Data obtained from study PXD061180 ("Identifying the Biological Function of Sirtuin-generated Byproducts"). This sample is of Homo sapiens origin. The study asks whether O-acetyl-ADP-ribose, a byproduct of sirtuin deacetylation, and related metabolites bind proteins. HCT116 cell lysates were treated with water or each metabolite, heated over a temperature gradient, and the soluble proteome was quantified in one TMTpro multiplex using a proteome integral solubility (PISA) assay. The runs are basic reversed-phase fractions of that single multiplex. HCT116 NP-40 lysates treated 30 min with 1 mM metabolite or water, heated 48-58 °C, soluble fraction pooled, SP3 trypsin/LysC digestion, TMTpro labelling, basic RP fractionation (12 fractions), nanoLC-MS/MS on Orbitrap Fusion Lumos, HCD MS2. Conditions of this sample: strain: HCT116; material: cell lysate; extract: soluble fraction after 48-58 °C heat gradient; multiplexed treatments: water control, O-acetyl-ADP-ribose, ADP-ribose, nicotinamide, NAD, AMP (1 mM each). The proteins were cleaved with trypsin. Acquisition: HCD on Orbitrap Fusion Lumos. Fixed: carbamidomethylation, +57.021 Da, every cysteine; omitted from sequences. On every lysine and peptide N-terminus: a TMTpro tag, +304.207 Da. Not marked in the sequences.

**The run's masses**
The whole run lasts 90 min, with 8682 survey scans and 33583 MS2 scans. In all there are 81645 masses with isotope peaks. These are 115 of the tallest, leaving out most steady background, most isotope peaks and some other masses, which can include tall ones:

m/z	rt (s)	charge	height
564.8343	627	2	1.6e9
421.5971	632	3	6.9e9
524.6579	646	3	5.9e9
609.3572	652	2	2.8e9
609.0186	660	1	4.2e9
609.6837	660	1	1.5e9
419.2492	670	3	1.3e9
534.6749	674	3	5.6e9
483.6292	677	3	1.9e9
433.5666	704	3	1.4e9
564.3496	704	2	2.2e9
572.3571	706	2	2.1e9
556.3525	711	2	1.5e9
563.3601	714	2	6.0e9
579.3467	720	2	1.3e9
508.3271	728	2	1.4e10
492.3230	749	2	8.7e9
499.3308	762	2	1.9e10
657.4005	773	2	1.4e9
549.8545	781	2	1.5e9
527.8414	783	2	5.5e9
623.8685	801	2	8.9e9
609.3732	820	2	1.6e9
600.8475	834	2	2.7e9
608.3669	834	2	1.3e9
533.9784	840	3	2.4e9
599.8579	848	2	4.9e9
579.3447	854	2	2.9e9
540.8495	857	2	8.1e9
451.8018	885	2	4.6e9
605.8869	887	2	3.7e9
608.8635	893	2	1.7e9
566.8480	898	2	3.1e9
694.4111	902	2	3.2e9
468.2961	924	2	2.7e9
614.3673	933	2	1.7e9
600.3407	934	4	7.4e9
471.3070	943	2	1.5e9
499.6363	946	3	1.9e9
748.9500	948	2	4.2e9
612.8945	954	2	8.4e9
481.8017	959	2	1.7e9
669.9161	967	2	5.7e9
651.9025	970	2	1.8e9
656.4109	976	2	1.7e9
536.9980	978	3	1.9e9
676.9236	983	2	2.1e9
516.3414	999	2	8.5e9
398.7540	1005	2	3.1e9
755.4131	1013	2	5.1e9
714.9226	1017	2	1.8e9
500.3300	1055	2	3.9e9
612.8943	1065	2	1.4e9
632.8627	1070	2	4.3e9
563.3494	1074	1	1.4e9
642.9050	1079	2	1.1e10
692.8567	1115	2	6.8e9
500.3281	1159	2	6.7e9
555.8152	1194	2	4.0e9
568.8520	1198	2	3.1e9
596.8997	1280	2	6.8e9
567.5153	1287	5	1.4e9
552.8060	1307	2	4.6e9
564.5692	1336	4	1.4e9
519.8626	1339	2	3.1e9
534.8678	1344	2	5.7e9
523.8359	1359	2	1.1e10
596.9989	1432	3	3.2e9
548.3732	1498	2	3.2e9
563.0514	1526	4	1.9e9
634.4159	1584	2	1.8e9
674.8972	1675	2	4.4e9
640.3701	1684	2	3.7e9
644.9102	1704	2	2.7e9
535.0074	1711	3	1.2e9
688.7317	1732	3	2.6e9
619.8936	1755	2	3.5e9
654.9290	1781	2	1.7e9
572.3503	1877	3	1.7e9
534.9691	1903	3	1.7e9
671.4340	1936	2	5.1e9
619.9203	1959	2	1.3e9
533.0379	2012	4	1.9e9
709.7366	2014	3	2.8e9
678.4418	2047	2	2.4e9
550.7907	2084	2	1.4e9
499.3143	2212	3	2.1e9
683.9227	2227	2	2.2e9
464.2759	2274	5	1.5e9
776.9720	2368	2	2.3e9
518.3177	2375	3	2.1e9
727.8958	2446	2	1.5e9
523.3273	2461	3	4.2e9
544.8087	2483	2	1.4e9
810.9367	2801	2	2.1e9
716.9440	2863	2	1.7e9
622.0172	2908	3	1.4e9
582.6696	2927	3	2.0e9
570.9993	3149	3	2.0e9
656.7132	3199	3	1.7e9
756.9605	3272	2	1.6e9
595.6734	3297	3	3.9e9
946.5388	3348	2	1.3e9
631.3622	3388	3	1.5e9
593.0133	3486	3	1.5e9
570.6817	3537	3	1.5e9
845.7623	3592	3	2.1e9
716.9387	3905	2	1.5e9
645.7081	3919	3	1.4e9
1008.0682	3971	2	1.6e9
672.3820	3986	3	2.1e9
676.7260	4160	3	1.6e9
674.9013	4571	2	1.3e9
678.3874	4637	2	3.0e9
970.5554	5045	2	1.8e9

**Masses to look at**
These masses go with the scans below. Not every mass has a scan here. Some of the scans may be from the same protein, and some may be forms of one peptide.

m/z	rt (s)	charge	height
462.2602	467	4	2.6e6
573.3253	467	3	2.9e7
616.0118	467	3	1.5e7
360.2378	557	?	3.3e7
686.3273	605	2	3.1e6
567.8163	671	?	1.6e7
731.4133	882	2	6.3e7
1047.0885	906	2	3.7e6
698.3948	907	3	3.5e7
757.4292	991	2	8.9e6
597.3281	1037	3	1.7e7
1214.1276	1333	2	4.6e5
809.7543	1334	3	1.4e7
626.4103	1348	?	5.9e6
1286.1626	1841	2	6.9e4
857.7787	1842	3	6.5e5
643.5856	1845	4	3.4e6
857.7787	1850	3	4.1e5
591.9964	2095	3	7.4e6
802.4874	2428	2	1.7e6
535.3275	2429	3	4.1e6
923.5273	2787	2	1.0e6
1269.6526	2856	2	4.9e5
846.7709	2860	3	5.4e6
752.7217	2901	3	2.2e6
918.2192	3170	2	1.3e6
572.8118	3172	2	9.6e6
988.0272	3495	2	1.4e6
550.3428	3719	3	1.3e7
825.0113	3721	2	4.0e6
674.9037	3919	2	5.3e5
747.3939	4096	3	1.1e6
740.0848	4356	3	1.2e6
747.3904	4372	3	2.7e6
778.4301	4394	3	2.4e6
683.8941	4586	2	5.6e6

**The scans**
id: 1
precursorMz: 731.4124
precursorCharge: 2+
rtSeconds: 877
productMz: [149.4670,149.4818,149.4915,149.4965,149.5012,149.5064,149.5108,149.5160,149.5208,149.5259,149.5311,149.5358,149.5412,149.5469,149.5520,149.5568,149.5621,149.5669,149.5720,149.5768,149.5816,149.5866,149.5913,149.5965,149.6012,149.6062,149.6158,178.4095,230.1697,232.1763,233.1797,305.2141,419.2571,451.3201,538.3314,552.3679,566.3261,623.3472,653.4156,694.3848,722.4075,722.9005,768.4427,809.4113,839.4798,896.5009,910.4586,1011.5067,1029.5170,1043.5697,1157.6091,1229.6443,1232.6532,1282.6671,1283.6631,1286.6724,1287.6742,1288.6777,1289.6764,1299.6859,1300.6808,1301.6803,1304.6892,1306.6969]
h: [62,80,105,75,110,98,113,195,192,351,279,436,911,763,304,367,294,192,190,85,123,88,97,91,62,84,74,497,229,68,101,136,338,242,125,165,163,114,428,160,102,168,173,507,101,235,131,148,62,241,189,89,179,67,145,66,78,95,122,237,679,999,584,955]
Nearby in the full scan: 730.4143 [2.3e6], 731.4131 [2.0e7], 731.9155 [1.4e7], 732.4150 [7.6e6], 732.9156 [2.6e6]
Fragment ions: y1 +K at 451.3201, y2 +T at 552.3679, y3 +T at 653.4156, y4 +D at 768.4427, y5 +A at 839.4798, y6 +G at 896.5009, y7 +F at 1043.5697, b1 +N at 419.2571, b2 +F at 566.3261, b3 +G at 623.3472, b4 +A at 694.3848, b5 +D at 809.4113, b6 +T at 910.4586, b7 +T at 1011.5067, a2 at 538.3314, precursor-H2O++ at 722.4075, precursor-NH3++ at 722.9005, intact tag at 305.2141
Proposed peptide: NFGADTTK
ID confidence: 99%
From: PITH domain-containing protein 1 (PITHD1, Q9GZP4)

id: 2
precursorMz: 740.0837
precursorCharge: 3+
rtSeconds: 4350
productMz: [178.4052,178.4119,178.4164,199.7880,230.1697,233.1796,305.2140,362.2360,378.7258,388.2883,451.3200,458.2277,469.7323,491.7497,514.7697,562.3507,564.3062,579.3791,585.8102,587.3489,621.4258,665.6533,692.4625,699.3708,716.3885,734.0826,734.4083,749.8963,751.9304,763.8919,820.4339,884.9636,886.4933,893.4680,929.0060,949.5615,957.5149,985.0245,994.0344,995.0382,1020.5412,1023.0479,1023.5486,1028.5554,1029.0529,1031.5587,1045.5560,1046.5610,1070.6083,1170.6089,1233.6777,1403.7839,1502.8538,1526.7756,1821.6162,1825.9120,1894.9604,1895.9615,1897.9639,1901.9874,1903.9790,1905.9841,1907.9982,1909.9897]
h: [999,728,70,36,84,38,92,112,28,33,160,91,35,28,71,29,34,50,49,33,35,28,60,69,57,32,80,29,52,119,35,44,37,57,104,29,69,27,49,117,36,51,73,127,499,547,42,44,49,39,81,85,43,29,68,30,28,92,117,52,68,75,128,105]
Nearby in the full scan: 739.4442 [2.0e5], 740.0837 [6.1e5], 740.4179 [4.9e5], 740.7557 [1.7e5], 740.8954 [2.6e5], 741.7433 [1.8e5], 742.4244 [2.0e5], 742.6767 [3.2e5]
Fragment ions: y1 +K at 451.3200, y2 +Q at 579.3791, y3 +L at 692.4625, y6 +VQE(+21.98) at 1070.6083, y7 +Y at 1233.6777, y9 +AV at 1403.7839, y10 +V at 1502.8538, y10++ at 751.9304, y13++ +PQE at 929.0060, b1 +G at 362.2360, b3 +PQ at 587.3489, b4 +E at 716.3885, b6 +VA at 886.4933, b11 at 1526.7756, y2-NH3 at 562.3507, precursor-H2O+++ at 734.0826, precursor-NH3+++ at 734.4083, intact tag at 305.2140
Proposed peptide: GPQEVAVYVQELQK + a sodium ion in place of a proton (+21.982 Da) (site open)
ID confidence: 90%
From: Early endosome antigen 1 (EEA1, Q15075)

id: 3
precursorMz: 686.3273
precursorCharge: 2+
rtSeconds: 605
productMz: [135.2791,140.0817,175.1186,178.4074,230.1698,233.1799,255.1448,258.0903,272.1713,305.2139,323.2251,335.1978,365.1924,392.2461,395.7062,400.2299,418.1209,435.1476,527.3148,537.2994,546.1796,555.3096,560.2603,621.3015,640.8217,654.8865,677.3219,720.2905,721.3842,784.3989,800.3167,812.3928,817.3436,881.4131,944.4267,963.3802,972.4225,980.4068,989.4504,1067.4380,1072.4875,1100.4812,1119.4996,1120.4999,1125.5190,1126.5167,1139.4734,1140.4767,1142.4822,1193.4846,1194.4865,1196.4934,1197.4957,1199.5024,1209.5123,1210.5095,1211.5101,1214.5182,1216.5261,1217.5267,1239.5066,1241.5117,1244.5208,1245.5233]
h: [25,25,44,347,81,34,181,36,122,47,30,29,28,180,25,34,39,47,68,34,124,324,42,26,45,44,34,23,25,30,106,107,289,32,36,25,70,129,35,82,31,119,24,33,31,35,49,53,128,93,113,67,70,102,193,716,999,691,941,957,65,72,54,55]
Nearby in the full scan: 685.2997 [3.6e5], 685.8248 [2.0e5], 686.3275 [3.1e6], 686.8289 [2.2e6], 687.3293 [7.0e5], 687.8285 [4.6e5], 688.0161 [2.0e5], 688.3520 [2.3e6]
Fragment ions: y1 +R at 175.1186, y2 +P at 272.1713, y3 +Q at 400.2299, y4 +C at 560.2603, y5 +C at 720.2905, y6 +P at 817.3436, y7 +Y at 980.4068, b1 +S at 392.2461, b2 +Y at 555.3096, b4 +PC at 812.3928, b5 +C at 972.4225, b6 +Q at 1100.4812, y2-NH3 at 255.1448, y6-NH3 at 800.3167, y7-NH3 at 963.3802, b2-H2O at 537.2994, a2 at 527.3148, a4 at 784.3989, a5 at 944.4267, a6 at 1072.4875, precursor-H2O++ at 677.3219, internal PCC at 418.1209, internal PCCQ at 546.1796, intact tag at 305.2139
Proposed peptide: SYPCCQPR
ID confidence: 99%
From: Echinoderm microtubule-associated protein-like 2 (EML2, O95834)

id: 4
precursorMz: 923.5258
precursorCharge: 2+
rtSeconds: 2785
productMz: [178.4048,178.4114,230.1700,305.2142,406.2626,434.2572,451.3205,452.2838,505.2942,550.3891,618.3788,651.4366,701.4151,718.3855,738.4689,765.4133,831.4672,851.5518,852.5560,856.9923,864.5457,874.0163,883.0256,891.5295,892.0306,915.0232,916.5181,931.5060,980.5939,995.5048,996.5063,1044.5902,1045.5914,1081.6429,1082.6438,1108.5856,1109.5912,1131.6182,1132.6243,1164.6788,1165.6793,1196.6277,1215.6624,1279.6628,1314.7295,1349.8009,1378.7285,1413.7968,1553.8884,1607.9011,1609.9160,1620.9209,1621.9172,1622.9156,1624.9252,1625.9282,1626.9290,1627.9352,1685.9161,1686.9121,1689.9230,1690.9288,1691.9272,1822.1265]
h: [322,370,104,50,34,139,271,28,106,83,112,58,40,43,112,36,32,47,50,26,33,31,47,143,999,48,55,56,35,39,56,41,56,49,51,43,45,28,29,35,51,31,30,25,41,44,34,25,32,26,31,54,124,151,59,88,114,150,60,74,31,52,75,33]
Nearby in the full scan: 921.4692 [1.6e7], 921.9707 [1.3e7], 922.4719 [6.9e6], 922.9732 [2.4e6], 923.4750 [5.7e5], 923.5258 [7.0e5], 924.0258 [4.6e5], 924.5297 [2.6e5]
Fragment ions: y1 +K at 451.3205, y2 +V at 550.3891, y3 +T at 651.4366, y4 +S at 738.4689, y5 +L at 851.5518, y6 +E at 980.5939, y7 +T at 1081.6429, b1 +E at 434.2572, b2 +A at 505.2942, b3 +L at 618.3788, b4 +M(+15.99) at 765.4133, b6 +TE at 995.5048, b7 +L at 1108.5856, y8-CH4SO at 1164.6788, b4-CH4SO at 701.4151, b6-CH4SO at 931.5060, b7-CH4SO at 1044.5902, b8-CH4SO at 1131.6182, a1 at 406.2626, precursor-CH4SO++ at 891.5295, precursor-NH3++ at 915.0232, intact tag at 305.2142, y5 isotope at 852.5560, y7 isotope at 1082.6438, b7 isotope at 1109.5912, b8-CH4SO isotope at 1132.6243, y8-CH4SO isotope at 1165.6793
Proposed peptide: EALM(+15.99)TELSTVK
ID confidence: 99%
From: Early endosome antigen 1 (EEA1, Q15075)

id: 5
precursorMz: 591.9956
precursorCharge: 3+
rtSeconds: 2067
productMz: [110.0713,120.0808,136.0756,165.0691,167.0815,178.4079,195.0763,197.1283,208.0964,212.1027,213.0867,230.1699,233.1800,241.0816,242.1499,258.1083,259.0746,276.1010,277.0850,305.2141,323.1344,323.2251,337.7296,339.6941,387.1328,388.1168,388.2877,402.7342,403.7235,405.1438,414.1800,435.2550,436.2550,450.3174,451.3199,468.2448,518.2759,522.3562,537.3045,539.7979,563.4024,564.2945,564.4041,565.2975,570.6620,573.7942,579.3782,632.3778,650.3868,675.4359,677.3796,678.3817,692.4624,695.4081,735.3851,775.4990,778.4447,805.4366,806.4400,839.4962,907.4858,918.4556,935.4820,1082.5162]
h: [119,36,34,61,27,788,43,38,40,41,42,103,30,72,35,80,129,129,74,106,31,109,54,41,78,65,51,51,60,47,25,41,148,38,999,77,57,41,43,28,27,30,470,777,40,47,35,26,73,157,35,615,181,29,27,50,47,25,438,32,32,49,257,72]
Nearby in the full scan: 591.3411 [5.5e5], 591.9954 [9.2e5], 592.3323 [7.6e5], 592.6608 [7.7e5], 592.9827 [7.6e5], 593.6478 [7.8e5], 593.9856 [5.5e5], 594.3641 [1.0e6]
Fragment ions: y1 +K at 451.3199, y2 +L at 564.4041, y3 +Q at 692.4624, y4 +M(+15.99) at 839.4962, b1 +M at 436.2550, b2 +E at 565.2975, b3 +L at 678.3817, b4 +Q at 806.4400, b5 +E at 935.4820, b6 +M(+15.99) at 1082.5162, y3-NH3 at 675.4359, y4-CH4SO at 775.4990, y6-H2O++ at 539.7979, b5-NH3 at 918.4556, a2 at 537.3045, a3 at 650.3868, a4 at 778.4447, a5 at 907.4858, precursor-CH4SO+++ at 570.6620, internal LQ at 242.1499, internal QE at 258.1083, internal EM(+15.99)-H2O at 259.0746, internal M(+15.99)Q at 276.1010, internal EM(+15.99) at 277.0850, internal QEM(+15.99)-H2O at 387.1328, internal QEM(+15.99) at 405.1438, intact tag at 305.2141
Proposed peptide: MELQEM(+15.99)QLK
ID confidence: 50%
Other possibilities: MEIQEM(+15.99)QLK [50%]
From: Isoform 2 of Tropomyosin beta chain (TPM2, P07951-2) (or a close relative)

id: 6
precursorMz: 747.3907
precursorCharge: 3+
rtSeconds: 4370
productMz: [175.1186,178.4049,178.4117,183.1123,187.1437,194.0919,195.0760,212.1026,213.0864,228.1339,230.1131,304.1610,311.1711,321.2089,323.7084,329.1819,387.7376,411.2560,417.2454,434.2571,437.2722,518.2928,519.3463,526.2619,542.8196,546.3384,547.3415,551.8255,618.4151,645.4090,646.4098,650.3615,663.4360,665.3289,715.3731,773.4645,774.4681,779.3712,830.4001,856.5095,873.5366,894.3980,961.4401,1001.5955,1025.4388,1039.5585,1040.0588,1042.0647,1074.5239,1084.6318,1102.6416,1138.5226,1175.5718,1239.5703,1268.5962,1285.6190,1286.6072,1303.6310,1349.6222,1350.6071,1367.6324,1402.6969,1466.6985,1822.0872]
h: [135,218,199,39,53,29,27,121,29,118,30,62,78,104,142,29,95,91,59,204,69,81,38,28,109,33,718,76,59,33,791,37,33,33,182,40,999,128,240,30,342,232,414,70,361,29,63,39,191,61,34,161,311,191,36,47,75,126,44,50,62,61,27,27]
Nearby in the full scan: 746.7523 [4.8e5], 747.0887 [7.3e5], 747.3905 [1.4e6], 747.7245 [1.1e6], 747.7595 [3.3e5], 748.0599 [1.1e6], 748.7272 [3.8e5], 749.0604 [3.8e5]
Fragment ions: y1 +R at 175.1186, y2 +E at 304.1610, y3 +L at 417.2454, y4 +T at 518.2928, y5 +M(+15.99) at 665.3289, y6 +N at 779.3712, y7 +D at 894.3980, y8 +M at 1025.4388, y9 +L at 1138.5226, y10 +T at 1239.5703, y11 +Q at 1367.6324, y12 +V at 1466.6985, b1 +E at 434.2571, b2 +L at 547.3415, b3 +V at 646.4098, b4 +Q at 774.4681, b5 +V at 873.5366, b6 +Q at 1001.5955, b7 +T at 1102.6416, y6-CH4SO at 715.3731, y7-CH4SO at 830.4001, y8-CH4SO at 961.4401, y9-CH4SO at 1074.5239, y10-CH4SO at 1175.5718, y11-CH4SO at 1303.6310, y11-H2O at 1349.6222, y11-NH3 at 1350.6071, y12-CH4SO at 1402.6969, b5-NH3 at 856.5095, b7-H2O at 1084.6318, a2 at 519.3463, a3 at 618.4151, internal QT-H2O at 212.1026, internal VQ at 228.1339, internal QT at 230.1131, internal VQT-H2O at 311.1711, internal VQT at 329.1819
Proposed peptide: ELVQVQTLMDNM(+15.99)TLER
ID confidence: 99%
From: Early endosome antigen 1 (EEA1, Q15075)

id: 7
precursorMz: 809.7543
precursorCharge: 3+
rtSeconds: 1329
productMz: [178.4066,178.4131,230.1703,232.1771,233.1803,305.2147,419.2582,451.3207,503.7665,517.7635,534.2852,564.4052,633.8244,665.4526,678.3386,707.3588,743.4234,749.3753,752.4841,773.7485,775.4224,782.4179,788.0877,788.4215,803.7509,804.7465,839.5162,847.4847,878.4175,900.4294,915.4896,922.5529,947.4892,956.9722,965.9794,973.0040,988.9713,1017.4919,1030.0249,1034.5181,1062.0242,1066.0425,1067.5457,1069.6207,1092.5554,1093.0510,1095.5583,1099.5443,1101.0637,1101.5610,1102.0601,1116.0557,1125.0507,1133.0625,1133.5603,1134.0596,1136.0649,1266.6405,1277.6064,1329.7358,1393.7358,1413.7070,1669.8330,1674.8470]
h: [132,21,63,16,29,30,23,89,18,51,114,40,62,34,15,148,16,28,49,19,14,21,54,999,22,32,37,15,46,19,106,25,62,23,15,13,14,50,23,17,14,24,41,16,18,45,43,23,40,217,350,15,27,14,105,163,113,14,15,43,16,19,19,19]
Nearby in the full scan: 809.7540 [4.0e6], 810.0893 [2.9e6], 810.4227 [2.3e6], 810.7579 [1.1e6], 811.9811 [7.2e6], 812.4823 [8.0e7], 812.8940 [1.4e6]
Fragment ions: y1 +K at 451.3207, y2 +L at 564.4052, y3 +T at 665.4526, y4 +S at 752.4841, y5 +S at 839.5162, y9 at 1393.7358, y10++ +R at 775.4224, y14++ at 947.4892, b1 +N at 419.2582, b2 +D at 534.2852, b4 +GS at 678.3386, b5 +A at 749.3753, b6 +E at 878.4175, b7 +R at 1034.5181, b7++ at 517.7635, b15++ at 988.9713, y6-CH4SO at 922.5529, y7-CH4SO at 1069.6207, y9-CH4SO at 1329.7358, y10-CH4SO++ at 743.4234, y14-CH4SO++ at 915.4896, b7-NH3 at 1017.4919, b9-NH3 at 1277.6064, precursor-CH4SO+++ at 788.4215, precursor-H2O+++ at 803.7509, intact tag at 305.2147
Proposed peptide: NDGSAERPYFM(+15.99)SSTLK
ID confidence: 99%
From: Choline transporter-like protein 2 (SLC44A2, Q8IWA5)

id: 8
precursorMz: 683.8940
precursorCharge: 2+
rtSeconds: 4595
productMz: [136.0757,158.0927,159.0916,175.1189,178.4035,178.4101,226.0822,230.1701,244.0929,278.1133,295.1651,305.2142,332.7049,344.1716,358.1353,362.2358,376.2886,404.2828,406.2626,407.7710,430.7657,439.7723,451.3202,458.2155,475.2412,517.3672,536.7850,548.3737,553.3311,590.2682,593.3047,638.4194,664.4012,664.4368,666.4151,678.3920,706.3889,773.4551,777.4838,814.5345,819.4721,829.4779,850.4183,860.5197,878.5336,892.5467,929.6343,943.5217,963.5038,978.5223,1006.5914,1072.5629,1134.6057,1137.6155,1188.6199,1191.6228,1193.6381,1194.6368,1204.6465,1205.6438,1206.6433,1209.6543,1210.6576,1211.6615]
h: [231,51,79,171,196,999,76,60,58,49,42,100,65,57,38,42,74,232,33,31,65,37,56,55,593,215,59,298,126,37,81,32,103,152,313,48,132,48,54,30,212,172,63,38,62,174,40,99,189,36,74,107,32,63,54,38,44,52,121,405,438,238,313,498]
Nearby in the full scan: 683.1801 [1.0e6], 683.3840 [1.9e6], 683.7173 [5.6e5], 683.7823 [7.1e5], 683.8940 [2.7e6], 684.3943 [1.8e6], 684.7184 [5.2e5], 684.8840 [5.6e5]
Fragment ions: y1 +R at 175.1189, y3 +NW at 475.2412, y4 +D at 590.2682, y6 +FI at 850.4183, y7 +L at 963.5038, b1 +V at 404.2828, b2 +L at 517.3672, b3 +F at 664.4368, b5 +ID at 892.5467, b6 +N at 1006.5914, y1-NH3 at 158.0927, y2-NH3 at 344.1716, y3-NH3 at 458.2155, a1 at 376.2886, imm W at 159.0916, intact tag at 305.2142
Proposed peptide: VLFIDNWR
ID confidence: 99%
From: Trimethyllysine dioxygenase, mitochondrial (TMLHE, Q9NVH6)

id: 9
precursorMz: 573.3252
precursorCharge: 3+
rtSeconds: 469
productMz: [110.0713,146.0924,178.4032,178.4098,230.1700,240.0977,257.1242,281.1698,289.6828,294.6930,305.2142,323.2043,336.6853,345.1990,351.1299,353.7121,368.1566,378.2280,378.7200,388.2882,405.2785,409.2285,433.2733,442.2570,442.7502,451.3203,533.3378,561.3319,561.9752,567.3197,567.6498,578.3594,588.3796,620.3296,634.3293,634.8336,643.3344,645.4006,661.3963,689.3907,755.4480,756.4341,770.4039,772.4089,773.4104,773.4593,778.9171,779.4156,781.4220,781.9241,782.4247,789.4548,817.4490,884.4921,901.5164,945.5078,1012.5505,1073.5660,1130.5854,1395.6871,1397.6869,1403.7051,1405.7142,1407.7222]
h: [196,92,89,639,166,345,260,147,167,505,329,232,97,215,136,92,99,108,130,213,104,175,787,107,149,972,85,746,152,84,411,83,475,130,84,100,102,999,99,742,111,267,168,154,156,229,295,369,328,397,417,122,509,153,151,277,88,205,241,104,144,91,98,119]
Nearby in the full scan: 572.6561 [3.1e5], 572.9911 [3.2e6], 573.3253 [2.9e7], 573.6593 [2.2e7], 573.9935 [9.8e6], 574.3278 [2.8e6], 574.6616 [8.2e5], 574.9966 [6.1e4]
Fragment ions: y1 +K at 451.3203, y2 +H at 588.3796, y2++ at 294.6930, y3 +G at 645.4006, y3++ at 323.2043, y4 +Q at 773.4593, y5 +Q at 901.5164, b1 +Q at 433.2733, b2 +Q at 561.3319, b3 +Q at 689.3907, b4 +Q at 817.4490, b5 +Q at 945.5078, b6 +Q at 1073.5660, b7 +G at 1130.5854, b8++ +H at 634.3293, y4-H2O at 755.4480, y4-NH3 at 756.4341, y4-NH3++ at 378.7200, y5-NH3 at 884.4921, y5-NH3++ at 442.7502, y6-NH3 at 1012.5505, y8-NH3++ at 634.8336, a1 at 405.2785, a2 at 533.3378, a3 at 661.3963, a4 at 789.4548, precursor-H2O+++ at 567.3197, precursor-NH3+++ at 567.6498, internal QQ at 257.1242, imm H at 110.0713, intact tag at 305.2142
Proposed peptide: QQQQQQGHK
ID confidence: 99%
From: Nucleobindin-1 (NUCB1, Q02818)

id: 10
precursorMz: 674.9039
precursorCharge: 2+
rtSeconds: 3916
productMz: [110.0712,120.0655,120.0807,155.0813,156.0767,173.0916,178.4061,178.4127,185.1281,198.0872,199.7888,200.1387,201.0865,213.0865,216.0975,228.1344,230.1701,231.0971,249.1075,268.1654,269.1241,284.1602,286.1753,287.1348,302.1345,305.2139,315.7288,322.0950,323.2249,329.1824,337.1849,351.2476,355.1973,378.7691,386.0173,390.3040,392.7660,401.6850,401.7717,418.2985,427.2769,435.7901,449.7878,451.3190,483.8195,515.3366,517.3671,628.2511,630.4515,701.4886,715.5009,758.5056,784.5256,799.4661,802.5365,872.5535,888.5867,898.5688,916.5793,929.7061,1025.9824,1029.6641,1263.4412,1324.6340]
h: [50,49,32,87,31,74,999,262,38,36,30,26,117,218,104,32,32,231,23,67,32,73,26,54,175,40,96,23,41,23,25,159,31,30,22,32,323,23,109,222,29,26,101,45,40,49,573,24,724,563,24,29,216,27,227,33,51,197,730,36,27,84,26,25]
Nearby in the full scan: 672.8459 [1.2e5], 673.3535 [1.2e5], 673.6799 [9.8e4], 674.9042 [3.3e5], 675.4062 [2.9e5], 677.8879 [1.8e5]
Fragment ions: y1 +T at 120.0655, y2 +E at 249.1075, b1 +I at 418.2985, b2 +V at 517.3671, b3 +I at 630.4515, b4 +A at 701.4886, b5 +T at 802.5365, b6 +N at 916.5793, b7 +I at 1029.6641, y2-H2O at 231.0971, y3-H2O at 302.1345, b5-H2O at 784.5256, b6-H2O at 898.5688, a1 at 390.3040, a6 at 888.5867, internal AT-H2O at 155.0813, internal AT at 173.0916, internal IA at 185.1281, internal TN-H2O at 198.0872, internal NI-CO at 200.1387, internal AE at 201.0865, internal TN at 216.0975, internal NI at 228.1344, internal IAT-H2O at 268.1654, internal ATN-H2O at 269.1241, internal IAT at 286.1753, internal ATN at 287.1348, internal TNI at 329.1824, intact tag at 305.2139
Proposed peptide: IVIATNIAET
ID confidence: 90%
Other possibilities: IVLATNIAET [10%]
From: ATP-dependent RNA helicase DHX29 (DHX29, Q7Z478) (or a close relative)

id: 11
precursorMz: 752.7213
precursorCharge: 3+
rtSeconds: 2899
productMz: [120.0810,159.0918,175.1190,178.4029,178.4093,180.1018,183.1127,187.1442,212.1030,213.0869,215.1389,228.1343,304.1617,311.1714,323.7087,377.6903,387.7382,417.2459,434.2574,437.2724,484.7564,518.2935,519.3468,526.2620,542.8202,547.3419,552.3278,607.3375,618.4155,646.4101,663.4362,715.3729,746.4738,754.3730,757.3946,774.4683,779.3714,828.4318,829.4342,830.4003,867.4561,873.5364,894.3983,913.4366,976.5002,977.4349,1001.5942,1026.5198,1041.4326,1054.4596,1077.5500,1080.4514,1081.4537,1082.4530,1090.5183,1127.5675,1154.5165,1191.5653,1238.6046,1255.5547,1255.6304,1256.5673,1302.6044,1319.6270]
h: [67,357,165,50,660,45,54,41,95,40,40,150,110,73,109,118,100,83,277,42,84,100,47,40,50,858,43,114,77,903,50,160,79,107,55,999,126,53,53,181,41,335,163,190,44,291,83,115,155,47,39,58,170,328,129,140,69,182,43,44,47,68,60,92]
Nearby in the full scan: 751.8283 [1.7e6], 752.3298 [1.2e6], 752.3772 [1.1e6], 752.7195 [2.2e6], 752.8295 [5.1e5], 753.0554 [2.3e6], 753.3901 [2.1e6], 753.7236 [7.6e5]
Compared with scan 6, this peptide measures about 15.99 Da heavier. Shared peaks include scan 6's b5, b6, y1, y2, y3, y4, y6 and y7. Shifted by that mass: scan 6's y8 to 1041.4326, y9 to 1154.5165, y10 to 1255.5547.
Fragment ions: y1 +R at 175.1190, y2 +E at 304.1617, y3 +L at 417.2459, y4 +T at 518.2935, y6 +NM(+15.99) at 779.3714, y7 +D at 894.3983, y8 +M(+15.99) at 1041.4326, y9 +L at 1154.5165, y10 +T at 1255.5547, b1 +E at 434.2574, b2 +L at 547.3419, b3 +V at 646.4101, b4 +Q at 774.4683, b5 +V at 873.5364, b6 +Q at 1001.5942, y6-CH4SO at 715.3729, y7-CH4SO at 830.4003, y8-CH4SO at 977.4349, y9-CH4SO at 1090.5183, y10-CH4SO at 1191.5653, y11-CH4SO at 1319.6270, a2 at 519.3468, a3 at 618.4155, a4 at 746.4738, internal TL-CO at 187.1442, internal TL at 215.1389, internal VQ at 228.1343
Proposed peptide: ELVQVQTLM(+15.99)DNM(+15.99)TLER
ID confidence: 99%
From: Early endosome antigen 1 (EEA1, Q15075)

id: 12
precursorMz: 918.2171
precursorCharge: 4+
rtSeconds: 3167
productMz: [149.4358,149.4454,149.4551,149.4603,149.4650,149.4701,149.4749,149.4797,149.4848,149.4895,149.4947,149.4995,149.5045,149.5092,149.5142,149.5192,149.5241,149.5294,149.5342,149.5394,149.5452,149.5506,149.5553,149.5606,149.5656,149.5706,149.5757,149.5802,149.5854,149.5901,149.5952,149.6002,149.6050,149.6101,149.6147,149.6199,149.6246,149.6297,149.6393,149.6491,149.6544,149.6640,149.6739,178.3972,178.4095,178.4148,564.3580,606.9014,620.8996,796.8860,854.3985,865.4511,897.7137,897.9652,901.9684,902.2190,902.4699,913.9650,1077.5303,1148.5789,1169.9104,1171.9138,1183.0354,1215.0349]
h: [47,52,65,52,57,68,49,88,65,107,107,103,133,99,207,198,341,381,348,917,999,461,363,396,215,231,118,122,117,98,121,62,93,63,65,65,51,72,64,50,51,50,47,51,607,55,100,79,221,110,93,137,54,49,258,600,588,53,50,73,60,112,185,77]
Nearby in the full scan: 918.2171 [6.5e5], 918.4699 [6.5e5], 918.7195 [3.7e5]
Fragment ions: y7 at 865.4511, y9 +PD at 1077.5303, y13++ at 796.8860, y14++ +D at 854.3985, y20++ at 1215.0349, b4++ at 564.3580, b5++ +I at 620.8996, y20-CH4SO++ at 1183.0354, precursor-CH4SO++++ at 901.9684, precursor-CH4SO++++ isotope at 902.2190, precursor-CH4SO++++ 2nd isotope at 902.4699
Proposed peptide: LYKNIPQM(+15.99)SFDDTEREPDQTFSLNR at M+1
ID confidence: 70%
From: PITH domain-containing protein 1 (PITHD1, Q9GZP4), if the peptide is right

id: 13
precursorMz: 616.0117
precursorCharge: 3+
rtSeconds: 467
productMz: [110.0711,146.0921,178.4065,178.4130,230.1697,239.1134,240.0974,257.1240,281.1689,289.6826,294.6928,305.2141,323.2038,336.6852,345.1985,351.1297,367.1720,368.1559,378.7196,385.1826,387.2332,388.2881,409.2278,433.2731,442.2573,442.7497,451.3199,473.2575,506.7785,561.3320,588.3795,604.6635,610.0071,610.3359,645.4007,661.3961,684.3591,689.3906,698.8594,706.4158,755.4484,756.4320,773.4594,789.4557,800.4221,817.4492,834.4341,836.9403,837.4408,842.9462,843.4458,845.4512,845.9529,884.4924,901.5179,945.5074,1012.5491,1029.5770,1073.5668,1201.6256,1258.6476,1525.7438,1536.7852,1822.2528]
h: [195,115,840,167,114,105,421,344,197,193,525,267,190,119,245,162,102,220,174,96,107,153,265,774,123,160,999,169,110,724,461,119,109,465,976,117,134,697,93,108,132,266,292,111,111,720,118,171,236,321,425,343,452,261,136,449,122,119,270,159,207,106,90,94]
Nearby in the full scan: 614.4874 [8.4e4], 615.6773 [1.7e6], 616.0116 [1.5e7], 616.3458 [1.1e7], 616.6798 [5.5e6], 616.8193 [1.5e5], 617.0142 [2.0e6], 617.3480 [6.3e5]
Relative to scan 9, the neutral mass is about 128.06 Da heavier. The two peak together, so the shorter may have broken off the longer in the ion source. Recurring here: that scan's b6, y1, y2, y2++, y3, y3++, y4 and y5. Moved by the same mass: that scan's b7 to 1258.6476 (b8 here).
Fragment ions: y1 +K at 451.3199, y2 +H at 588.3795, y2++ at 294.6928, y3 +G at 645.4007, y3++ at 323.2038, y4 +Q at 773.4594, y4++ at 387.2332, y5 +Q at 901.5179, y6 +Q at 1029.5770, b1 +Q at 433.2731, b2 +Q at 561.3320, b3 +Q at 689.3906, b4 +Q at 817.4492, b5 +Q at 945.5074, b6 +Q at 1073.5668, b7 +Q at 1201.6256, b8 +G at 1258.6476, y4-H2O at 755.4484, y4-NH3 at 756.4320, y4-NH3++ at 378.7196, y5-NH3 at 884.4924, y5-NH3++ at 442.7497, y6-NH3 at 1012.5491, y6-NH3++ at 506.7785, b4-NH3 at 800.4221, a3 at 661.3961, a4 at 789.4557, precursor-H2O+++ at 610.0071, precursor-NH3+++ at 610.3359, internal QQ at 257.1240, internal QQQ at 385.1826, imm H at 110.0711, intact tag at 305.2141
Proposed peptide: QQQQQQQGHK
ID confidence: 99%
From: Nucleobindin-1 (NUCB1, Q02818)

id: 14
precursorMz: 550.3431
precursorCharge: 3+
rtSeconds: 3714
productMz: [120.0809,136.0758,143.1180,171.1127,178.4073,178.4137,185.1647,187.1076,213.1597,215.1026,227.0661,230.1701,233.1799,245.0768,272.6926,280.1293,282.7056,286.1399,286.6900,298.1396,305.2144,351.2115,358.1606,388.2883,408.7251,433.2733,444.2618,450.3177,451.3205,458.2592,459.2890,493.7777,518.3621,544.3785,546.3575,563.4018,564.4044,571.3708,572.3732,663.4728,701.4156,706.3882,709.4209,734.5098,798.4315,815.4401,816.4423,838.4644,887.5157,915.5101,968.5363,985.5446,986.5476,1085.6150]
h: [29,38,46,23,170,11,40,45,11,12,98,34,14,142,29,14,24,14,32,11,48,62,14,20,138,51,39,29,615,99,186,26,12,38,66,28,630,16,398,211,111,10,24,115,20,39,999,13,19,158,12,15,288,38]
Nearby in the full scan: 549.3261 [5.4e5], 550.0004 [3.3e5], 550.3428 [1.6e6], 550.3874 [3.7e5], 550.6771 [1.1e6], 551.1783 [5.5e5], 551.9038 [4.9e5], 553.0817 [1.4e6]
Fragment ions: y1 +K at 451.3205, y2 +L at 564.4044, y2++ at 282.7056, y3 +V at 663.4728, y4 +A at 734.5098, b2 +PG at 459.2890, b3 +I at 572.3732, b4 +E at 701.4156, b5 +D at 816.4423, b6 +V at 915.5101, b7 +A at 986.5476, b8 +V at 1085.6150, b5-H2O at 798.4315, b7-H2O at 968.5363, a3 at 544.3785, a6 at 887.5157, internal GI-CO at 143.1180, internal GI at 171.1127, internal VL-CO at 185.1647, internal DV-CO at 187.1076, internal VL at 213.1597, internal DV at 215.1026, internal ED-H2O at 227.0661, internal ED at 245.0768, internal DVA at 286.1399, internal IED at 358.1606, intact tag at 305.2144
Proposed peptide: PGIEDVAVLK
ID confidence: 99%
From: Early endosome antigen 1 (EEA1, Q15075)

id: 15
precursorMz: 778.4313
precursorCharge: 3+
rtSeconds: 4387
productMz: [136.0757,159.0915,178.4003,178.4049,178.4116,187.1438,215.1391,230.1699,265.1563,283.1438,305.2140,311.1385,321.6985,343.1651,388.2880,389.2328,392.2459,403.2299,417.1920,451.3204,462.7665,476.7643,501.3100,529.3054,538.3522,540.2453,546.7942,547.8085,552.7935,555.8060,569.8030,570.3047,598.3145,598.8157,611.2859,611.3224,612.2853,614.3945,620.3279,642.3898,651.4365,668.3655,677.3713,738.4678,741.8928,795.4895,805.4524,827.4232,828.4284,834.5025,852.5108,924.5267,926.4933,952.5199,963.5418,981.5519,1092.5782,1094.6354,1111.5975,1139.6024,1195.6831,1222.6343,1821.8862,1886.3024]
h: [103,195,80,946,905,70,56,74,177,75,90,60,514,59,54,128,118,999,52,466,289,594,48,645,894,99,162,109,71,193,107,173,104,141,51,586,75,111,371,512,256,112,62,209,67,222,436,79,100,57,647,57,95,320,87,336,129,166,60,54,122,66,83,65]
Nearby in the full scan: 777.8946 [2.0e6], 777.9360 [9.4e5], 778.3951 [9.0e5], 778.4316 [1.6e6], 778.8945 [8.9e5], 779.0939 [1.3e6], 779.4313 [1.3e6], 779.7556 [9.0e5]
Fragment ions: y1 +K at 451.3204, y2 +S at 538.3522, y3 +L at 651.4365, y4 +S at 738.4678, y5 +G at 795.4895, y6 +G at 852.5108, y7 +E at 981.5519, y8 +L at 1094.6354, y9 +T at 1195.6831, b1 +S at 392.2459, b2 +H at 529.3054, b2++ at 265.1563, b3 +I at 642.3898, b3++ at 321.6985, b4 +Y at 805.4524, b4++ at 403.2299, b5 +F at 952.5199, b5++ at 476.7643, b6++ +W at 569.8030, b7++ +T at 620.3279, y6-H2O at 834.5025, y7-H2O at 963.5418, b7-H2O++ at 611.3224, a2 at 501.3100, a3 at 614.3945, a5 at 924.5267, internal TL-CO at 187.1438, internal TL at 215.1391, internal YF-CO at 283.1438, internal YF at 311.1385, imm Y at 136.0757, imm W at 159.0915, intact tag at 305.2140
Proposed peptide: SHIYFWTLEGGSLSK
ID confidence: 99%
From: Echinoderm microtubule-associated protein-like 2 (EML2, O95834)

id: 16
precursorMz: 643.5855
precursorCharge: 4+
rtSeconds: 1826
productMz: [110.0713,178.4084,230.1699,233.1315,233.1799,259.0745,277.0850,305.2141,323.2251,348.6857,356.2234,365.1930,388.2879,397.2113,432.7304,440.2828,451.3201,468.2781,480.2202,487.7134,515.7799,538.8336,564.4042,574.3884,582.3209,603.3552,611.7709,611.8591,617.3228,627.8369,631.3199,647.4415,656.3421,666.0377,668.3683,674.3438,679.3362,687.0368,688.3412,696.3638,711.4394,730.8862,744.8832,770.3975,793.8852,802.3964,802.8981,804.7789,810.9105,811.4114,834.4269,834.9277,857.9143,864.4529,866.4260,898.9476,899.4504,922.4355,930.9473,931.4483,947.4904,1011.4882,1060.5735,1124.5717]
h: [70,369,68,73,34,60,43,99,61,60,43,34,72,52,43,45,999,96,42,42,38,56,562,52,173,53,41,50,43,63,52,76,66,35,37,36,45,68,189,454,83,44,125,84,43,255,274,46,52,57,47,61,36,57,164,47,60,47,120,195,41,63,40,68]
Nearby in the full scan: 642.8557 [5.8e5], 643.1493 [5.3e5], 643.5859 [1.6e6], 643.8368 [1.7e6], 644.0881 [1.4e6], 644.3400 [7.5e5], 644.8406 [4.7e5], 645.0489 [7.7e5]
Fragment ions: y1 +K at 451.3201, y2 +L at 564.4042, y3 +M(+15.99) at 711.4394, y3++ at 356.2234, b1 +Y at 468.2781, b2 +N at 582.3209, b3 +N at 696.3638, b5 +PA at 864.4529, b6 +M(+15.99) at 1011.4882, b7 +L at 1124.5717, b8++ +H at 631.3199, b9++ +N at 688.3412, b10++ +I at 744.8832, b11++ +D at 802.3964, b12++ +Q at 866.4260, b13++ +E at 930.9473, y3-CH4SO at 647.4415, b3-NH3 at 679.3362, b6-CH4SO at 947.4904, b7-CH4SO at 1060.5735, b11-NH3++ at 793.8852, b12-NH3++ at 857.9143, b13-NH3++ at 922.4355, a1 at 440.2828, a3 at 668.3683, internal EM(+15.99)-H2O at 259.0745, internal EM(+15.99) at 277.0850, internal LHN at 365.1930, internal HNID at 480.2202, imm H at 110.0713, intact tag at 305.2141, b11++ isotope at 802.8981, b13++ isotope at 931.4483
Proposed peptide: YNNPAM(+15.99)LHNIDQEM(+15.99)LK
ID confidence: 99%
From: COP9 signalosome complex subunit 3 (COPS3, Q9UNS2)

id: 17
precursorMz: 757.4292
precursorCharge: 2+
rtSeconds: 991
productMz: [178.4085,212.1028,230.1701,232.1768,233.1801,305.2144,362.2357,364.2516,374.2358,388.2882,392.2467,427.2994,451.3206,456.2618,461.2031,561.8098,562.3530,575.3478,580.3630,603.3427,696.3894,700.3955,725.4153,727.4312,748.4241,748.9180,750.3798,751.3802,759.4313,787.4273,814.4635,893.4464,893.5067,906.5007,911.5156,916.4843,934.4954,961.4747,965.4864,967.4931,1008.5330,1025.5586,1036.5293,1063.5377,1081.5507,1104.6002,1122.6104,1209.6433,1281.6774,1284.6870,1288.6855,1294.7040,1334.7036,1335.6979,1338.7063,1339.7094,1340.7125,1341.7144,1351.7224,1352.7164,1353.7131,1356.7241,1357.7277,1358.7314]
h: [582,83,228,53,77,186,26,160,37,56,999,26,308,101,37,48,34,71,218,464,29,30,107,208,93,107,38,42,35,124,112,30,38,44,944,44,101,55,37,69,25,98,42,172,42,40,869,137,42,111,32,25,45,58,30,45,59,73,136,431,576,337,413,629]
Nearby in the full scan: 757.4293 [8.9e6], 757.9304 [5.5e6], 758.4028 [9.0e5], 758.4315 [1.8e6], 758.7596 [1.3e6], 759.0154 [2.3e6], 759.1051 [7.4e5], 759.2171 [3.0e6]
Fragment ions: y1 +K at 451.3206, y2 +E at 580.3630, y3 +F at 727.4312, y4 +S at 814.4635, y5 +P at 911.5156, y5++ at 456.2618, y6 +N at 1025.5586, y7 +P at 1122.6104, y7++ at 561.8098, b1 +S at 392.2467, b3 +PN at 603.3427, b4 +P at 700.3955, b5 +S at 787.4273, b6 +F at 934.4954, b7 +E at 1063.5377, y2-H2O at 562.3530, y5-H2O at 893.5067, y6-NH3 at 1008.5330, y7-H2O at 1104.6002, b6-H2O at 916.4843, a1 at 364.2516, a3 at 575.3478, a5 at 759.4313, a6 at 906.5007, precursor-H2O++ at 748.4241, precursor-NH3++ at 748.9180, internal PN at 212.1028, internal PSFE at 461.2031, intact tag at 305.2144
Proposed peptide: SPNPSFEK
ID confidence: 99%
From: ATP-dependent RNA helicase DHX29 (DHX29, Q7Z478)

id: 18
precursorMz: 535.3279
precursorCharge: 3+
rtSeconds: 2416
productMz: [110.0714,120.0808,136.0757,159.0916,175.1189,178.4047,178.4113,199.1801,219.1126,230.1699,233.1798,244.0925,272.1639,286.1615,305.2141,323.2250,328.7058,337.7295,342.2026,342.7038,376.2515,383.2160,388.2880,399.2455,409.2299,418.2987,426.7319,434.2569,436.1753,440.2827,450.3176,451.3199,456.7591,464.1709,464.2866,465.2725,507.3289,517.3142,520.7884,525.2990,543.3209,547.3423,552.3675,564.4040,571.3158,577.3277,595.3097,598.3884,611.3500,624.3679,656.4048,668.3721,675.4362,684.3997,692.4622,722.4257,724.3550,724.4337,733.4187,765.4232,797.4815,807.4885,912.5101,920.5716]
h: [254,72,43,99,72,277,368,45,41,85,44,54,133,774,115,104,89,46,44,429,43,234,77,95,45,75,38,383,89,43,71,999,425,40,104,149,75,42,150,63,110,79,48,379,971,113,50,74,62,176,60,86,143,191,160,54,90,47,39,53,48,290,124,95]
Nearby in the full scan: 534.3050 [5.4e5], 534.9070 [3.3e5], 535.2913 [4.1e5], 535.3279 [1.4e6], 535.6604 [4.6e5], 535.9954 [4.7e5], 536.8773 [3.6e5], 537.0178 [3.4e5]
Fragment ions: y1 +K at 451.3199, y2 +L at 564.4040, y3 +Q at 692.4622, y4 +D at 807.4885, y5 +L at 920.5716, b1 +E at 434.2569, b2 +H at 571.3158, b2++ at 286.1615, b3 +L at 684.3997, b3++ at 342.7038, b4 +L at 797.4815, b4++ at 399.2455, b5 +D at 912.5101, b5++ at 456.7591, b6++ +Q at 520.7884, b7++ +L at 577.3277, y3-NH3 at 675.4362, a2 at 543.3209, a3 at 656.4048, internal DQ at 244.0925, internal LLD at 342.2026, imm H at 110.0714, intact tag at 305.2141
Proposed peptide: EHLLDQLK
ID confidence: 99%
From: Kinesin-like protein KIF11 (KIF11, P52732)

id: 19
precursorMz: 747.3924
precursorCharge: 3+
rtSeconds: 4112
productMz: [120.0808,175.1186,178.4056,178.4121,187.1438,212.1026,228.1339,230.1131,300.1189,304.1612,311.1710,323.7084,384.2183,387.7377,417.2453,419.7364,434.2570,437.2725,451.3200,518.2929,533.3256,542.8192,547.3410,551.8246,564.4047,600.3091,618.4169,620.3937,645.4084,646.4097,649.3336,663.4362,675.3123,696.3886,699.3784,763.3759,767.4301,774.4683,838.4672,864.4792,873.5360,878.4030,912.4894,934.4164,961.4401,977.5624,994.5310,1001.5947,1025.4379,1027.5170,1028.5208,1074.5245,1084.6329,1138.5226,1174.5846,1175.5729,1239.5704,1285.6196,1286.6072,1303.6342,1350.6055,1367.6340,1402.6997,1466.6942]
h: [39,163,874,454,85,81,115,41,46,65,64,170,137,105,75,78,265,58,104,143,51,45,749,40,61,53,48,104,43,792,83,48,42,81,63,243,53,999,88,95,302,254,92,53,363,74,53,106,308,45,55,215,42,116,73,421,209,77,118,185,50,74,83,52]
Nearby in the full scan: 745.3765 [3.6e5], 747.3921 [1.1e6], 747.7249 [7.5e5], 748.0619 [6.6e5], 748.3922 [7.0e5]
Same precursor as scan 6, but 4 min earlier. A modification may sit on another residue here, which would move the fragments between the two sites. Recurring here: scan 6's y2, y3, y4, y8, y9, y10, y11 and y12.
Fragment ions: y1 +R at 175.1186, y2 +E at 304.1612, y3 +L at 417.2453, y4 +T at 518.2929, y5 +M at 649.3336, y6 +N at 763.3759, y7 +D at 878.4030, y8 +M(+15.99) at 1025.4379, y9 +L at 1138.5226, y10 +T at 1239.5704, y11 +Q at 1367.6340, y12 +V at 1466.6942, b1 +E at 434.2570, b2 +L at 547.3410, b3 +V at 646.4097, b4 +Q at 774.4683, b5 +V at 873.5360, b6 +Q at 1001.5947, y8-CH4SO at 961.4401, y9-CH4SO at 1074.5245, y10-CH4SO at 1175.5729, y11-CH4SO at 1303.6342, y11-NH3 at 1350.6055, y11-H2O++ at 675.3123, y12-CH4SO at 1402.6997, b7-H2O at 1084.6329, a3 at 618.4169, internal QT-H2O at 212.1026, internal VQ at 228.1339, internal QT at 230.1131
Proposed peptide: ELVQVQTLM(+15.99)DNMTLER
ID confidence: 99%
From: Early endosome antigen 1 (EEA1, Q15075)

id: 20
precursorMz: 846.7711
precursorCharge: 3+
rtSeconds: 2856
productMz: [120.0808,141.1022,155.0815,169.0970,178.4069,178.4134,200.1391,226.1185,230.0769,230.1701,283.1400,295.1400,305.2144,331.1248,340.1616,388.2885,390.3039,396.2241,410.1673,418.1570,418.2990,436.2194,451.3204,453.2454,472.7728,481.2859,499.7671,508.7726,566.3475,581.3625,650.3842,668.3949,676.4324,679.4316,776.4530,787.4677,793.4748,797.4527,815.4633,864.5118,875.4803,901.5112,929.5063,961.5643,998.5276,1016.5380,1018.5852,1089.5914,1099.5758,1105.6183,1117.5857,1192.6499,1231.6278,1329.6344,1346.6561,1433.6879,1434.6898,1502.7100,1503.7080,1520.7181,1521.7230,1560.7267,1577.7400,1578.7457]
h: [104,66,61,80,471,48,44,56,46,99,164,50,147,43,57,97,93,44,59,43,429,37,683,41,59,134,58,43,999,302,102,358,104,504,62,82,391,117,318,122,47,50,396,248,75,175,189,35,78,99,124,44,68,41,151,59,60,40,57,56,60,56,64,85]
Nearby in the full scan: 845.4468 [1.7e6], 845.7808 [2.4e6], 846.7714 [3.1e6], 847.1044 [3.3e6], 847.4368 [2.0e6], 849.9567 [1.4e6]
Fragment ions: y1 +K at 451.3204, y2 +D at 566.3475, y3 +L at 679.4316, y4 +N at 793.4748, y5 +A at 864.5118, y6 +P at 961.5643, y6++ at 481.2859, y7 +G at 1018.5852, y8 +S at 1105.6183, y9 +S at 1192.6499, b1 +I at 418.2990, b2 +Y at 581.3625, b3 +S at 668.3949, b4 +F at 815.4633, b5 +N at 929.5063, b6 +S at 1016.5380, b7 +T at 1117.5857, b8 +N at 1231.6278, b9 +D at 1346.6561, b10 +S at 1433.6879, b11 +S at 1520.7181, b12 +G at 1577.7400, y4-NH3 at 776.4530, y6-NH3++ at 472.7728, b3-H2O at 650.3842, b4-H2O at 797.4527, b6-H2O at 998.5276, b7-H2O at 1099.5758, b9-NH3 at 1329.6344, b11-H2O at 1502.7100, b12-NH3 at 1560.7267, a1 at 390.3039, a4 at 787.4677, a5 at 901.5112, a7 at 1089.5914, internal PA-CO at 141.1022, internal GP at 155.0815, internal PA at 169.0970, internal GPA at 226.1185, internal ND at 230.0769, internal PAN at 283.1400, internal TND at 331.1248, internal GPAN at 340.1616, internal PANL at 396.2241, internal STND at 418.1570, imm F at 120.0808, intact tag at 305.2144, b10 isotope at 1434.6898, b11-H2O isotope at 1503.7080, b11 isotope at 1521.7230, b12 isotope at 1578.7457
Proposed peptide: IYSFNSTNDSSGPANLDK
ID confidence: 99%
From: ATP-dependent RNA helicase DHX29 (DHX29, Q7Z478)

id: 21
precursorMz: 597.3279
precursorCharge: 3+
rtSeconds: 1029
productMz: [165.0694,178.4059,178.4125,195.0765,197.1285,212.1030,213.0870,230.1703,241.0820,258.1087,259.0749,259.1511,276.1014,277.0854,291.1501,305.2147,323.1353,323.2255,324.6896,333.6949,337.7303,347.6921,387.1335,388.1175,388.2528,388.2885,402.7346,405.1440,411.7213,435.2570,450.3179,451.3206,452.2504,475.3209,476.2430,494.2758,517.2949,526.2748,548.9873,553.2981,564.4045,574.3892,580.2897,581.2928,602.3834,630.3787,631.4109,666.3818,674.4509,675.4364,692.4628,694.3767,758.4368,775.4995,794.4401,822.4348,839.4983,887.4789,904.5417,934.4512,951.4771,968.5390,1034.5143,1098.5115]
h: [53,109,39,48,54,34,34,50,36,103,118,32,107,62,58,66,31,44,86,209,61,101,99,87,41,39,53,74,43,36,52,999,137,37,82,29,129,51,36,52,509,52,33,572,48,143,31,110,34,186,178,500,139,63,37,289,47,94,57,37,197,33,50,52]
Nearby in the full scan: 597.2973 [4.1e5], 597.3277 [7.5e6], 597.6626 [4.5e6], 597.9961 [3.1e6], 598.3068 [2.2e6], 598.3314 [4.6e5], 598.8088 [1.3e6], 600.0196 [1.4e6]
Fragment ions: y1 +K at 451.3206, y2 +L at 564.4045, y3 +Q at 692.4628, y4 +M(+15.99) at 839.4983, y5 +E at 968.5390, b1 +M(+15.99) at 452.2504, b2 +E at 581.2928, b3 +L at 694.3767, b4 +Q at 822.4348, b5 +E at 951.4771, b6 +M(+15.99) at 1098.5115, y3-H2O at 674.4509, y3-NH3 at 675.4364, y4-CH4SO at 775.4995, y5-CH4SO at 904.5417, b2-CH4SO at 517.2949, b3-CH4SO at 630.3787, b4-CH4SO at 758.4368, b5-CH4SO at 887.4789, b5-NH3 at 934.4512, b6-CH4SO at 1034.5143, a2 at 553.2981, a3 at 666.3818, a4 at 794.4401, internal QE at 258.1087, internal EM(+15.99)-H2O at 259.0749, internal M(+15.99)Q at 276.1014, internal EM(+15.99) at 277.0854, internal QEM(+15.99)-H2O at 387.1335, internal QEM(+15.99) at 405.1440, intact tag at 305.2147
Proposed peptide: M(+15.99)ELQEM(+15.99)QLK
ID confidence: 50%
Other possibilities: M(+15.99)EIQEM(+15.99)QLK [50%]
From: Isoform 2 of Tropomyosin beta chain (TPM2, P07951-2) (or a close relative)

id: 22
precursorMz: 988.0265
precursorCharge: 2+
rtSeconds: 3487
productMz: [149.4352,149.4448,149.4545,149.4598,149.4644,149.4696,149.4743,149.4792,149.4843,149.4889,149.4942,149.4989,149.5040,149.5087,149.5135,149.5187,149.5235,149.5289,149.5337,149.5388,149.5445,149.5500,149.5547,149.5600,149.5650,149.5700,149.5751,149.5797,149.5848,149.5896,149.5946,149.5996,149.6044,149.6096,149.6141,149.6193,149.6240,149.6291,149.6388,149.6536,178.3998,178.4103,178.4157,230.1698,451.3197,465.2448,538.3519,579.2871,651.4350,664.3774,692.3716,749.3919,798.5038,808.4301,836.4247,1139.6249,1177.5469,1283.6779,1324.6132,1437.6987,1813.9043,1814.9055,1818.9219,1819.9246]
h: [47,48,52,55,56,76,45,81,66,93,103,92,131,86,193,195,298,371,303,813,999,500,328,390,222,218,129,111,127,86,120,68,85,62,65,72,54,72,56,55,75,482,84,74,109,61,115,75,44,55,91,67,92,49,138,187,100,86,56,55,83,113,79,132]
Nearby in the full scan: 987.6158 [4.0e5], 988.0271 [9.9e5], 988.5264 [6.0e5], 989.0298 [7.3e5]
Fragment ions: y1 +K at 451.3197, y2 +S at 538.3519, y3 +L at 651.4350, y4 +F at 798.5038, y7 +PED at 1139.6249, y9 +GS at 1283.6779, b1 +C at 465.2448, b2 +N at 579.2871, b3 +L at 692.3716, b4 +G at 749.3919, b5 +S at 836.4247, b8 +PED at 1177.5469, b9 +F at 1324.6132, b10 +L at 1437.6987, a3 at 664.3774, a5 at 808.4301
Proposed peptide: CNLGSPEDFLSK
ID confidence: 90%
From: ATP-dependent RNA helicase DHX29 (DHX29, Q7Z478)

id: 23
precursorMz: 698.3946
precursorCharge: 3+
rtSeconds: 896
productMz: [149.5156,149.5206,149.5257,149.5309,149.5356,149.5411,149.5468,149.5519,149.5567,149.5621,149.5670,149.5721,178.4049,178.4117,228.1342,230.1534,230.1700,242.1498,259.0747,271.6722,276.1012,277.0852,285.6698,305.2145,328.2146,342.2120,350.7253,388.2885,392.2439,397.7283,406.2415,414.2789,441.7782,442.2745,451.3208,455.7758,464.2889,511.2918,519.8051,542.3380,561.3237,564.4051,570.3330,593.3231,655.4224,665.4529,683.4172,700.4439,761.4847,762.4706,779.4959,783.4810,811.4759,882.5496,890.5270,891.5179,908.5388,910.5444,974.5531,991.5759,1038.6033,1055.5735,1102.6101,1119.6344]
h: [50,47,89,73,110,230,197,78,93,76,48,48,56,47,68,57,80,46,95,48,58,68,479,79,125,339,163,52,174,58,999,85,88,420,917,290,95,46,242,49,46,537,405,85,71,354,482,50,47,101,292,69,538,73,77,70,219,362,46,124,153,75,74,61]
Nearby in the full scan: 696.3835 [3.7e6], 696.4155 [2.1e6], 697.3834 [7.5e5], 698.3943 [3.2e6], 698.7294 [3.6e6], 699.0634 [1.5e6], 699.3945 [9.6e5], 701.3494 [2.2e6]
Fragment ions: y1 +K at 451.3208, y2 +L at 564.4051, y3 +T at 665.4529, y4 +N at 779.4959, y5 +E at 908.5388, y6 +M(+15.99) at 1055.5735, b1 +H at 442.2745, b2 +Q at 570.3330, b2++ at 285.6698, b3 +L at 683.4172, b3++ at 342.2120, b4 +Q at 811.4759, b4++ at 406.2415, b5 +V at 910.5444, b5++ at 455.7758, b6 +Q at 1038.6033, b6++ at 519.8051, b7++ +M(+15.99) at 593.3231, y4-H2O at 761.4847, y4-NH3 at 762.4706, y5-H2O at 890.5270, y5-NH3 at 891.5179, y6-CH4SO at 991.5759, y7-CH4SO at 1119.6344, b4-NH3++ at 397.7283, b6-NH3++ at 511.2918, a1 at 414.2789, a2 at 542.3380, a3 at 655.4224, a4 at 783.4810, a5 at 882.5496, internal QV at 228.1342, internal QL at 242.1498, internal M(+15.99)E-H2O at 259.0747, internal QM(+15.99) at 276.1012, internal M(+15.99)E at 277.0852, intact tag at 305.2145
Proposed peptide: HQLQVQM(+15.99)ENTLK
ID confidence: 99%
From: Early endosome antigen 1 (EEA1, Q15075)

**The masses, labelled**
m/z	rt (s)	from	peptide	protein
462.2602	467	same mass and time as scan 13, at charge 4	QQQQQQQGHK	NUCB1
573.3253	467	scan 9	QQQQQQGHK	NUCB1
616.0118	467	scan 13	QQQQQQQGHK	NUCB1
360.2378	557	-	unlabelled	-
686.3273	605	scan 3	SYPCCQPR	EML2
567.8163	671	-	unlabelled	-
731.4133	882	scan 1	NFGADTTK	PITHD1
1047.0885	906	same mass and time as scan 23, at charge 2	HQLQVQM(+15.99)ENTLK	EEA1
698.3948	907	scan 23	HQLQVQM(+15.99)ENTLK	EEA1
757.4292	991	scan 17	SPNPSFEK	DHX29
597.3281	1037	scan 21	M(+15.99)ELQEM(+15.99)QLK (I or L uncertain)	TPM2 (or a close relative)
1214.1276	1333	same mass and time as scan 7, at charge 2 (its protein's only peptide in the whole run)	NDGSAERPYFM(+15.99)SSTLK	SLC44A2 (rests on one peptide)
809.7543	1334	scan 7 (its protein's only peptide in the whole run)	NDGSAERPYFM(+15.99)SSTLK	SLC44A2 (rests on one peptide)
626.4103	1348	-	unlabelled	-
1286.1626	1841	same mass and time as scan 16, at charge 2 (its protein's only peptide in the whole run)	YNNPAM(+15.99)LHNIDQEM(+15.99)LK	COPS3 (rests on one peptide)
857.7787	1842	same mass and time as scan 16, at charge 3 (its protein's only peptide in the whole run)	YNNPAM(+15.99)LHNIDQEM(+15.99)LK	COPS3 (rests on one peptide)
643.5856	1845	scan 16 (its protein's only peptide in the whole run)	YNNPAM(+15.99)LHNIDQEM(+15.99)LK	COPS3 (rests on one peptide)
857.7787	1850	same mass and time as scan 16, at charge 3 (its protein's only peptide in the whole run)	YNNPAM(+15.99)LHNIDQEM(+15.99)LK	COPS3 (rests on one peptide)
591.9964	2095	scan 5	MELQEM(+15.99)QLK (I or L uncertain)	TPM2 (or a close relative)
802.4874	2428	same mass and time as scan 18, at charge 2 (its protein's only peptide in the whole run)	EHLLDQLK	KIF11 (rests on one peptide)
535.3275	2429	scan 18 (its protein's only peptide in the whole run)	EHLLDQLK	KIF11 (rests on one peptide)
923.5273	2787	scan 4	EALM(+15.99)TELSTVK	EEA1
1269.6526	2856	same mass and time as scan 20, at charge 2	IYSFNSTNDSSGPANLDK	DHX29
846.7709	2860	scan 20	IYSFNSTNDSSGPANLDK	DHX29
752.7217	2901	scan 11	ELVQVQTLM(+15.99)DNM(+15.99)TLER	EEA1
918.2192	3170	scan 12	LYKNIPQM(+15.99)SFDDTEREPDQTFSLNR at M+1 (uncertain)	PITHD1, if the peptide is right
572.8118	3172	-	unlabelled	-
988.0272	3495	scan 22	CNLGSPEDFLSK	DHX29
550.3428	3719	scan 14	PGIEDVAVLK	EEA1
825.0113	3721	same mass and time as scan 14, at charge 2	PGIEDVAVLK	EEA1
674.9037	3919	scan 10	IVIATNIAET	DHX29 (or a close relative)
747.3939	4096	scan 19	ELVQVQTLM(+15.99)DNMTLER	EEA1
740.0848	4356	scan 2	GPQEVAVYVQELQK plus a sodium ion in place of a proton (+21.982 Da), site not determined	EEA1
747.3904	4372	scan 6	ELVQVQTLMDNM(+15.99)TLER	EEA1
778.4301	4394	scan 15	SHIYFWTLEGGSLSK	EML2
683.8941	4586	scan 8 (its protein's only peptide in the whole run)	VLFIDNWR	TMLHE (rests on one peptide)

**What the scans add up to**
- Scans 2, 4, 6, 11, 14, 19 and 23: 5 peptides of Early endosome antigen 1 (EEA1, Q15075). These scans cover residues 218-227, 229-244, 279-292, 849-859 and 899-910 of its 1411 residues.
- Scans 3 and 15: 2 peptides of Echinoderm microtubule-associated protein-like 2 (EML2, O95834). These scans cover residues 227-241 and 601-608 of its 649 residues.
- Scans 9 and 13: 2 peptides of Nucleobindin-1 (NUCB1, Q02818). These scans cover residues 401-410 of its 461 residues.
- Scans 10, 17, 20 and 22: 4 peptides of ATP-dependent RNA helicase DHX29 (DHX29, Q7Z478). These scans cover residues 66-83, 394-401, 926-935 and 1025-1036 of its 1369 residues. 1 of the peptides could also come from a close relative.